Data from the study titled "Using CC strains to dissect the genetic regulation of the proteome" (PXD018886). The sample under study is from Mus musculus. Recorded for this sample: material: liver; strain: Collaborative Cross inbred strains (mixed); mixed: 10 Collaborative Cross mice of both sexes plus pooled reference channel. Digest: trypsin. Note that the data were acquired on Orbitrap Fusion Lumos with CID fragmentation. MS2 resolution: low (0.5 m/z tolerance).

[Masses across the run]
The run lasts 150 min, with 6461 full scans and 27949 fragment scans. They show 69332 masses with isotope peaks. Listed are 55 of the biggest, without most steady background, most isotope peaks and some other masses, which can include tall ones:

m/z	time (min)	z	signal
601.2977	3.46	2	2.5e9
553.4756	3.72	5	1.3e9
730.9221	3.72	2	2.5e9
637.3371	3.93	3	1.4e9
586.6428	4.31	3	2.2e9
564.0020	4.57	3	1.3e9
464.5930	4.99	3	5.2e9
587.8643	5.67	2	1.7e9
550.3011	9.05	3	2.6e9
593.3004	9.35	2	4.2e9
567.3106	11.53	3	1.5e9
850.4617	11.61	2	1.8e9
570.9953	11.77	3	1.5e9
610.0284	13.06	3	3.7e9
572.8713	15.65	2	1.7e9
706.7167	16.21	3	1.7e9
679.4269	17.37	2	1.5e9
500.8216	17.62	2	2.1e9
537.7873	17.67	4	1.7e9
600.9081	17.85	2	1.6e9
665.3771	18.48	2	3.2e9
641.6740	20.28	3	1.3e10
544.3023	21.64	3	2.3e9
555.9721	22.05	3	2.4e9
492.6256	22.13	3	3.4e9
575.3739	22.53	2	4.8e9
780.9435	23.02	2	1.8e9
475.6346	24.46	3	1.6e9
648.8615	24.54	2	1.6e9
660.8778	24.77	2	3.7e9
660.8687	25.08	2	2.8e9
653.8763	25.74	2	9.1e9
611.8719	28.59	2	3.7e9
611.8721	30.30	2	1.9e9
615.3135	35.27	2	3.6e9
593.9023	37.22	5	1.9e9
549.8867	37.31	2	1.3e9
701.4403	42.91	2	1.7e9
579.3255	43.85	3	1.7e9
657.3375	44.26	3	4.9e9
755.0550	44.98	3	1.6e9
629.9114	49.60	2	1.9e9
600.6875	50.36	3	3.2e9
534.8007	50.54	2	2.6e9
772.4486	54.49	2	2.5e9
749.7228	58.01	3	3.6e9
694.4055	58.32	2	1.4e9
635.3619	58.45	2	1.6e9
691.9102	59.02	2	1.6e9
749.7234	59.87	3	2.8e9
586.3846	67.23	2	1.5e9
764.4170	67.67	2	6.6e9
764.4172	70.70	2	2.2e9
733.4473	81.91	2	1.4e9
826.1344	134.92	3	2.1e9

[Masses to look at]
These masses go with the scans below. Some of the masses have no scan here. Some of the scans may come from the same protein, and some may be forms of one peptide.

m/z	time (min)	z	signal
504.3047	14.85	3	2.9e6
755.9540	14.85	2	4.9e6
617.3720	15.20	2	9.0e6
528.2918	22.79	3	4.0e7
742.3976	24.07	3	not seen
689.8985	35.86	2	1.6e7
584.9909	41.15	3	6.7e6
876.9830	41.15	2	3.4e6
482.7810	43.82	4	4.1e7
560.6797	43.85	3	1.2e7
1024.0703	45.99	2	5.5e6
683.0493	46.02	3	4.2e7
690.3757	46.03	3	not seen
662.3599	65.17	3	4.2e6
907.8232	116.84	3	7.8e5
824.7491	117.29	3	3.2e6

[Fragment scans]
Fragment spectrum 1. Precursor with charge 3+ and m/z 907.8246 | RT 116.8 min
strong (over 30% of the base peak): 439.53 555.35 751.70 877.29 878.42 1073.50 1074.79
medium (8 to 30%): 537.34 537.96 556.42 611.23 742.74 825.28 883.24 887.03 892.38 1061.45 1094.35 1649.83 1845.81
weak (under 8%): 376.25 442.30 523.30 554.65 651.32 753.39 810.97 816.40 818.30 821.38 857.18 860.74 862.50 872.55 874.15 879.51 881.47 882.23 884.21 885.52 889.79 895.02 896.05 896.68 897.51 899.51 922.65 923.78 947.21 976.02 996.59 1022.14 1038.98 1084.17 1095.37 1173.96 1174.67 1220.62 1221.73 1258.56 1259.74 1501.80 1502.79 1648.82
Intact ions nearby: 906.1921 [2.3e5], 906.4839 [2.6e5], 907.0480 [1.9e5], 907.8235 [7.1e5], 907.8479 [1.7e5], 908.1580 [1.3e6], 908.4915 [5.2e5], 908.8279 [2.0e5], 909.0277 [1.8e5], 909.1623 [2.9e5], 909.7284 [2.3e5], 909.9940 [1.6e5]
Peak identities: 376.25 is y1 | 439.53 is y5 2+ | 442.30 is b2 | 523.30 is y2 | 537.34 is b3-H2O or y7 2+ | 555.35 is b3 | 556.42 is b3 isotope | 611.23 is y8 2+ | 651.32 is y3 | 742.74 is b12-H2O 2+ or b12-NH3 2+ | 751.70 is b12 2+ | 753.39 is b5 | 825.28 is b13 2+ | 877.29 is y5 | 878.42 is y5 isotope | 883.24 is y13-H2O 2+ or y13-NH3 2+ | 892.38 is y13 2+ | 976.02 is y15-H2O 2+ | 996.59 is b8 | 1073.50 is y7 | 1084.17 is y17 2+ | 1220.62 is y8 | 1258.56 is b10 | 1501.80 is b12 | 1502.79 is b12 isotope | 1648.82 is b13
Ranked matches: {"[TMT6plex]-VLIPTEGGDFNEFPVPEQFK[TMT6plex]": "very strong, 99%"}

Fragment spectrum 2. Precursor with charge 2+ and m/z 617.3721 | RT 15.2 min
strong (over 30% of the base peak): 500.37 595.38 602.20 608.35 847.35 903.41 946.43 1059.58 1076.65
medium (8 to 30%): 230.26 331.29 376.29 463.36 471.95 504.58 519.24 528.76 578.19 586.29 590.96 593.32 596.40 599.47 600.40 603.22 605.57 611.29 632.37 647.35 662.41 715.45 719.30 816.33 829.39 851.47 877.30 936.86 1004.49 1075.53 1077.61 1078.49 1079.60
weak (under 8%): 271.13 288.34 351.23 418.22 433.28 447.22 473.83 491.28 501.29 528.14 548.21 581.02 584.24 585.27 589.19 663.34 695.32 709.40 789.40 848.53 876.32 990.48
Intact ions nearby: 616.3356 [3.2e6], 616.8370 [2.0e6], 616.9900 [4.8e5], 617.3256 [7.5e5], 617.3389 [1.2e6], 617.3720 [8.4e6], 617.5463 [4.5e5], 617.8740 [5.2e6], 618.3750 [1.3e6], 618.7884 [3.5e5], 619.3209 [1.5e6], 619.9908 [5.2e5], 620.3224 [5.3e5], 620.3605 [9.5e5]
Peak identities: 271.13 is y2-NH3 | 418.22 is b2 | 491.28 is a3 | 519.24 is b3 | 584.24 is y5-H2O | 585.27 is y5-NH3 | 602.20 is y5 | 603.22 is y5 isotope | 608.35 is precursor-H2O 2+ | 632.37 is b4 | 715.45 is y6 | 719.30 is b5 | 816.33 is y7 | 829.39 is b6-H2O | 847.35 is b6 | 848.53 is b6 isotope | 903.41 is y8 | 946.43 is b7 | 1059.58 is b8
Ranked matches: {"[TMT6plex]-TSTLSQVLR": "very strong, 99%"}

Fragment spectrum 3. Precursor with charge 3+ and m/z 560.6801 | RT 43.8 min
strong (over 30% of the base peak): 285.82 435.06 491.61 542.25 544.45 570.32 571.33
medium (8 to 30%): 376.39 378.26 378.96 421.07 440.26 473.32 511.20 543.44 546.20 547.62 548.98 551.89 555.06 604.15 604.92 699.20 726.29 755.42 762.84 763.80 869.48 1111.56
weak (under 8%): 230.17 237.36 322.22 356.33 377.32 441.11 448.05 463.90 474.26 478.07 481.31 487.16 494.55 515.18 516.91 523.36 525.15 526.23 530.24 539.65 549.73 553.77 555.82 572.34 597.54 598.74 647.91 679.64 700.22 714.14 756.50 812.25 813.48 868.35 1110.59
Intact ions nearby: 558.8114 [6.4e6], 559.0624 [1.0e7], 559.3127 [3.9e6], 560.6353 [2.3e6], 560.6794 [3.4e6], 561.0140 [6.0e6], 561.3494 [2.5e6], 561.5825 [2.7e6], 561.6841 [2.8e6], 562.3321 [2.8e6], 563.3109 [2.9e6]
Peak identities: 285.82 is y3 2+ | 376.39 is y1 | 378.26 is b4 2+ | 435.06 is b5 2+ | 473.32 is y2 | 474.26 is y2 isotope | 491.61 is b6 2+ | 570.32 is y3 | 604.15 is b8 2+ | 699.20 is y4 | 700.22 is y4 isotope | 755.42 is b4 | 756.50 is b4 isotope | 868.35 is b5 | 1110.59 is b7
Ranked matches: {"[TMT6plex]-FHQLLLEPPK[TMT6plex]": "very strong, 99%"}

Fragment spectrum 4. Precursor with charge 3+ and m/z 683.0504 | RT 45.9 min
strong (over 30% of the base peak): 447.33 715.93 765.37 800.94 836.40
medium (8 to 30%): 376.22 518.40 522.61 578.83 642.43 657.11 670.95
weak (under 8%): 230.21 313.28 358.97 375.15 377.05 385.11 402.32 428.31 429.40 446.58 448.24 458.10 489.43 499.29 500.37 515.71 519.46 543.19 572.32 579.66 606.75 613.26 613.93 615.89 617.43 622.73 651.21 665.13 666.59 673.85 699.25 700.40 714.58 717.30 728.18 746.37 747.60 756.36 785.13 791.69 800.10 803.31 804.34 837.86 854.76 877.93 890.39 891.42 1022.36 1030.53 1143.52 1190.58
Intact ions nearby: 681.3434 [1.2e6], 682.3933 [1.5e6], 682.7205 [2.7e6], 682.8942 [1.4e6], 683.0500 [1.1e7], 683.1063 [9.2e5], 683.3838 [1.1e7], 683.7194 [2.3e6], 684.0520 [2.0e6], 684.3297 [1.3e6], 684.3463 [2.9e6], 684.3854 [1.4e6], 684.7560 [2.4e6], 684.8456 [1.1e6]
Peak identities: 376.22 is y1 | 377.05 is y1 isotope | 429.40 is y2-H2O | 447.33 is y2 | 448.24 is y2 isotope | 518.40 is y3 | 519.46 is y3 isotope | 572.32 is b8 2+ | 615.89 is b9 2+ | 617.43 is y4 | 642.43 is b10-H2O 2+ | 715.93 is b11 2+ | 746.37 is y5 | 765.37 is b12 2+ | 800.94 is b13 2+ | 836.40 is b14 2+ | 1030.53 is b7 | 1143.52 is b8
Ranked matches: {"[TMT6plex]-LAETQEEISAEVAAK[TMT6plex]": "very strong, 99%"}

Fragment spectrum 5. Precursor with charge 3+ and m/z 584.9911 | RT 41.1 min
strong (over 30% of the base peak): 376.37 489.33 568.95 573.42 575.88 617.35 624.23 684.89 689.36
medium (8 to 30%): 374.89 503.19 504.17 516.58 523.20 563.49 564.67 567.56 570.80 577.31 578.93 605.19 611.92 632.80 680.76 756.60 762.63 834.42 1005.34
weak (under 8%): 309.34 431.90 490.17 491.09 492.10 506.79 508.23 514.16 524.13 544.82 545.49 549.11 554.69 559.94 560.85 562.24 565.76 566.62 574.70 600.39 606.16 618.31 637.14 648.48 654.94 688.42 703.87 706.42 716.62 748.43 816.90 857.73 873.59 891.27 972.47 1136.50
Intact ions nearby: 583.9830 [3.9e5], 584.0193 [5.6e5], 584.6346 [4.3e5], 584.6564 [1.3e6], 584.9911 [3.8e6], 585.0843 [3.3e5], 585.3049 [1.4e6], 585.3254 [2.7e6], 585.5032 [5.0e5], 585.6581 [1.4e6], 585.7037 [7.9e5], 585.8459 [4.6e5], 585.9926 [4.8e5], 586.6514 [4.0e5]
Peak identities: 309.34 is y3 2+ | 374.89 is y4 2+ | 376.37 is y1 | 431.90 is y5 2+ | 489.33 is y2 | 490.17 is y2 isotope | 503.19 is b7 2+ | 568.95 is b8 2+ | 574.70 is y8 2+ | 577.31 is a3 | 578.93 is precursor-H2O 3+ | 600.39 is y3-NH3 | 605.19 is b3 | 606.16 is b3 isotope | 617.35 is y3 | 618.31 is y3 isotope | 632.80 is b9 2+ | 689.36 is b10 2+ | 706.42 is b4 | 748.43 is y4 | 834.42 is b5 | 1005.34 is b7 | 1136.50 is b8
Ranked matches: {"[TMT6plex]-MMITQGNMQLK[TMT6plex]": "very strong, 99%"}

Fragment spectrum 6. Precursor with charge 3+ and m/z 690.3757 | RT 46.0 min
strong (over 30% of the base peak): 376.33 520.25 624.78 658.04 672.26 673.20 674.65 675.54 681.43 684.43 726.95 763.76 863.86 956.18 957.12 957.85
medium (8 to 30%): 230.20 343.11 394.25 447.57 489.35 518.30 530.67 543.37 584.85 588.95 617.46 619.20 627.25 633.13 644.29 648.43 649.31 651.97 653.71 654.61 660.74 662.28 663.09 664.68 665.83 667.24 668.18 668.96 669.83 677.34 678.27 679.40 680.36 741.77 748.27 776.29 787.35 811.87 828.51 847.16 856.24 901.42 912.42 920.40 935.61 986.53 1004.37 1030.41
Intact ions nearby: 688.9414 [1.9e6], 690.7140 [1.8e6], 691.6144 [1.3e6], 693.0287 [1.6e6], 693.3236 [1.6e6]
Against scan 4, the neutral mass is about 21.98 Da heavier. The peaks in common include scan 4's b7, y1, y3 and y4. Shifted by that mass, divided by the ion's charge: that scan's b11 2+ to 726.95, b13 2+ to 811.87.
Peak identities: 343.11 is b1 | 376.33 is y1 | 518.30 is y3 | 520.25 is y8 2+ | 543.37 is b3 | 584.85 is y9 2+ | 617.46 is y4 | 644.29 is b4 | 684.43 is precursor-H2O 3+ | 726.95 is b11 2+ | 763.76 is y12 2+ | 811.87 is b13 2+ | 828.51 is y13 2+ | 863.86 is y14 2+ | 901.42 is b6 | 1030.41 is b7
Ranked matches: {"[TMT6plex]-LAETQEEISAEVAAK[TMT6plex], carrying a sodium ion in place of a proton (+21.982 Da) at an undetermined site": "strong, 90%"}

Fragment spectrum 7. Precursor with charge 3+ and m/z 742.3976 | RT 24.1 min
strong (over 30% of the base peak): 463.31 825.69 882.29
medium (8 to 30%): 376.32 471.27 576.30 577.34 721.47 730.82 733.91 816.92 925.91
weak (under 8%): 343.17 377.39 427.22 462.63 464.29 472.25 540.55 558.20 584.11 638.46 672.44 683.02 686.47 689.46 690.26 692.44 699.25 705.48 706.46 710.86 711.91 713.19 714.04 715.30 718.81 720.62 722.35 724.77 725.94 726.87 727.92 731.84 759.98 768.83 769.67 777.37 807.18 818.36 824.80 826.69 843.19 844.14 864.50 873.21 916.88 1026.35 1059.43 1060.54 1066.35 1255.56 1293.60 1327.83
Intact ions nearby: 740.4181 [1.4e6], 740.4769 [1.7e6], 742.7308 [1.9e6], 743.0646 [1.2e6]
Peak identities: 343.17 is b1 | 376.32 is y1 | 377.39 is y1 isotope | 463.31 is y2 | 464.29 is y2 isotope | 471.27 is b2 | 472.25 is b2 isotope | 576.30 is y3 | 577.34 is y3 isotope | 689.46 is y4 | 768.83 is b12 2+ | 825.69 is b13 2+ | 882.29 is b14 2+ | 925.91 is b15 2+ | 1059.43 is b8 | 1060.54 is b8 isotope | 1293.60 is b10
Ranked matches: {"[TMT6plex]-LQPSSTSESM[Oxidation]DQLLSK[TMT6plex]": "very strong, 99%"}

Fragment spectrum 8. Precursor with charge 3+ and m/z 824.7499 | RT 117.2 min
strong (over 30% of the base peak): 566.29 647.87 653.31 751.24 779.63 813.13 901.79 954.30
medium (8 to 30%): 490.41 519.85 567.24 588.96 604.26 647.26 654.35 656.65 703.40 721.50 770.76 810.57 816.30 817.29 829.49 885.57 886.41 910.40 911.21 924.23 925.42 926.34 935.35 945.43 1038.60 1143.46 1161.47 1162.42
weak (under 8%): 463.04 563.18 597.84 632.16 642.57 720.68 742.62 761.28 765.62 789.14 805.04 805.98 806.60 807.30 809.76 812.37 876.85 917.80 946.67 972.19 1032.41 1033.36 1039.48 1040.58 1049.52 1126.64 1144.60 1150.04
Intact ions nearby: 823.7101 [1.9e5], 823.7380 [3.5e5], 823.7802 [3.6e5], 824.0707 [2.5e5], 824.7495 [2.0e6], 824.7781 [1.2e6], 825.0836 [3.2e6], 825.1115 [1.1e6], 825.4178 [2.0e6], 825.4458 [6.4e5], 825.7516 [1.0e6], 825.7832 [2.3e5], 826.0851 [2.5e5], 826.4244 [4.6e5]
Peak identities: 566.29 is y4 | 567.24 is y4 isotope | 597.84 is b9-H2O 2+ | 604.26 is a3 | 632.16 is b3 | 653.31 is y5 | 654.35 is y5 isotope | 656.65 is b10 2+ | 816.30 is y6 | 910.40 is b14 2+ | 925.42 is b6 | 954.30 is b15 2+ | 1032.41 is y8 | 1038.60 is b7 | 1039.48 is b7 isotope | 1143.46 is y9-H2O | 1144.60 is y9-H2O isotope | 1161.47 is y9
Ranked matches: {"[TMT6plex]-LC[Carbamidomethyl]EPPVLSSVEDTYSPFFR": "very strong, 99%"}

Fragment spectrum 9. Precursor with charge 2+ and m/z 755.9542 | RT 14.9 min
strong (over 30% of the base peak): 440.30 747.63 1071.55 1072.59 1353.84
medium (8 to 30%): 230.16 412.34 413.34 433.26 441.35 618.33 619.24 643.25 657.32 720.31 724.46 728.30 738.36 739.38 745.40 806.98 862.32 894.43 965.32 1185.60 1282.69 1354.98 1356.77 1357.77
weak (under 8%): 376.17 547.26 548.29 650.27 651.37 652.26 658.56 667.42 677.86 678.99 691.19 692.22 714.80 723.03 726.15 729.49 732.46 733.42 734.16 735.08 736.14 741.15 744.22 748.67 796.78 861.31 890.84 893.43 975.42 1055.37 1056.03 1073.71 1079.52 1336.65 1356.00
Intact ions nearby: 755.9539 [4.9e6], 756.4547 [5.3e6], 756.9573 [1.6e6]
Peak identities: 376.17 is y1 | 412.34 is a2 | 433.26 is y2 | 440.30 is b2 | 441.35 is b2 isotope | 547.26 is y3 | 618.33 is y4 | 650.27 is b4 | 861.31 is y6 | 893.43 is b6 | 1071.55 is y8
Ranked matches: {"[TMT6plex]-PLPINEANGK[TMT6plex]": "very strong, 99%"}

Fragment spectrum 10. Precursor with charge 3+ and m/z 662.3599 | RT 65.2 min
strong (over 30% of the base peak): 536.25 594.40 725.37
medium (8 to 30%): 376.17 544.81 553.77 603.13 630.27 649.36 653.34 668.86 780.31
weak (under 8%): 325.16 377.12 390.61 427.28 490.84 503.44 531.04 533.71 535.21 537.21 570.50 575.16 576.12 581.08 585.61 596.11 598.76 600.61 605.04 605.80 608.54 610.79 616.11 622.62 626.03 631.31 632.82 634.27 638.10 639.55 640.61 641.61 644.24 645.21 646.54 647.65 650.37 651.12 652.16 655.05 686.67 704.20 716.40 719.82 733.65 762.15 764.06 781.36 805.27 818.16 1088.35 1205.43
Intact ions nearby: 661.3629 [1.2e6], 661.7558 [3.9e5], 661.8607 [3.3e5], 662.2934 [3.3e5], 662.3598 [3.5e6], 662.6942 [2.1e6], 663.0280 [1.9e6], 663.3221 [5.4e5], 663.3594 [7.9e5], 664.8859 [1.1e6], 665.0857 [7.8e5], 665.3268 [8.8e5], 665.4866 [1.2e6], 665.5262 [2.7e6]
Peak identities: 376.17 is y1 | 377.12 is y1 isotope | 390.61 is y4 2+ | 490.84 is y6 2+ | 536.25 is y2 | 537.21 is y2 isotope | 544.81 is b8-H2O 2+ | 553.77 is b8 2+ | 594.40 is b9-H2O 2+ | 603.13 is b9 2+ | 649.36 is y3 | 650.37 is y3 isotope | 668.86 is b10 2+ | 725.37 is b11 2+ | 780.31 is y4 | 781.36 is y4 isotope | 805.27 is b12 2+
Ranked matches: {"[TMT6plex]-SQTLSQMTVMLC[Carbamidomethyl]K[TMT6plex]": "strong, 90%"}

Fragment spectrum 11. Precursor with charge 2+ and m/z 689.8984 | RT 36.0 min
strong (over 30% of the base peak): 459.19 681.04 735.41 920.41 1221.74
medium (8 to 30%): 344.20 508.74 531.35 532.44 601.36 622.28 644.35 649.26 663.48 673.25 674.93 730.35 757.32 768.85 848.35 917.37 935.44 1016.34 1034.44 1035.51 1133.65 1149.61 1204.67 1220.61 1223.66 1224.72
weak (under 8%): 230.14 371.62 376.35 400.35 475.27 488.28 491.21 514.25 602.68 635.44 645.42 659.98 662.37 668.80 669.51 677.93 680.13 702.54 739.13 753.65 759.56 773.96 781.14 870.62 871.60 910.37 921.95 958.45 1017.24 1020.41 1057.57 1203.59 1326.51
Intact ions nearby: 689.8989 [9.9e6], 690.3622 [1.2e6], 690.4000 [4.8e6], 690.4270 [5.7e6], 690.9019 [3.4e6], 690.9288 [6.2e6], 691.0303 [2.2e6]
Peak identities: 344.20 is b1 | 459.19 is b2 | 514.25 is y5-NH3 | 531.35 is y5 | 622.28 is b3 | 644.35 is y6 | 645.42 is y6 isotope | 681.04 is precursor-H2O 2+ | 735.41 is b4 | 757.32 is y7 | 848.35 is b5 | 917.37 is b6-H2O | 920.41 is y8 | 935.44 is b6 | 1016.34 is b7-H2O | 1017.24 is b7-H2O isotope | 1034.44 is b7 | 1035.51 is y9 | 1133.65 is b8 | 1204.67 is b9
Ranked matches: {"[TMT6plex]-NDYIISVVAR": "very strong, 99%"}

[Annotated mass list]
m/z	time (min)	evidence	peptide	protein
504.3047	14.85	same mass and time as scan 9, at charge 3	[TMT6plex]-PLPINEANGK[TMT6plex]	Lifr
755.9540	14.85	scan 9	[TMT6plex]-PLPINEANGK[TMT6plex]	Lifr
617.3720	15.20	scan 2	[TMT6plex]-TSTLSQVLR	Fam114a2
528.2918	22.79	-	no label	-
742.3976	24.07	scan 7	[TMT6plex]-LQPSSTSESM[Oxidation]DQLLSK[TMT6plex]	Atxn2
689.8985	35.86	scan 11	[TMT6plex]-NDYIISVVAR	Lifr
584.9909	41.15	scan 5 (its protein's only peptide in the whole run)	[TMT6plex]-MMITQGNMQLK[TMT6plex]	Lyrm2 (rests on one peptide)
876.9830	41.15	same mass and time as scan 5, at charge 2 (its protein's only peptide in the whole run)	[TMT6plex]-MMITQGNMQLK[TMT6plex]	Lyrm2 (rests on one peptide)
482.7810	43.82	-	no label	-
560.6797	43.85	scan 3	[TMT6plex]-FHQLLLEPPK[TMT6plex]	Ppp6r1
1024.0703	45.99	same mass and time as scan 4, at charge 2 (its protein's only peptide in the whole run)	[TMT6plex]-LAETQEEISAEVAAK[TMT6plex]	Luc7l2 (rests on one peptide)
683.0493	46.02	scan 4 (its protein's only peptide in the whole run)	[TMT6plex]-LAETQEEISAEVAAK[TMT6plex]	Luc7l2 (rests on one peptide)
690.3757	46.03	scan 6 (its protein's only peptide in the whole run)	[TMT6plex]-LAETQEEISAEVAAK[TMT6plex] with a sodium ion in place of a proton (+21.982 Da) (unlocalised)	Luc7l2 (rests on one peptide)
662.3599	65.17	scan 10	[TMT6plex]-SQTLSQMTVMLC[Carbamidomethyl]K[TMT6plex]	Fam114a2
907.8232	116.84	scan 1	[TMT6plex]-VLIPTEGGDFNEFPVPEQFK[TMT6plex]	Cap1
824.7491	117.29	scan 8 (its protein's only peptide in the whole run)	[TMT6plex]-LC[Carbamidomethyl]EPPVLSSVEDTYSPFFR	Zc3h14 (rests on one peptide)

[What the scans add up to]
- Scans 2 and 10: 2 peptides of Protein FAM114A2 (Fam114a2, Q8VE88). These scans cover residues 201-209 and 410-422 of its 497 residues.
- Scans 9 and 11: 2 peptides of Leukemia inhibitory factor receptor (Lifr, P42703). These scans cover residues 553-562 and 596-605 of its 1092 residues.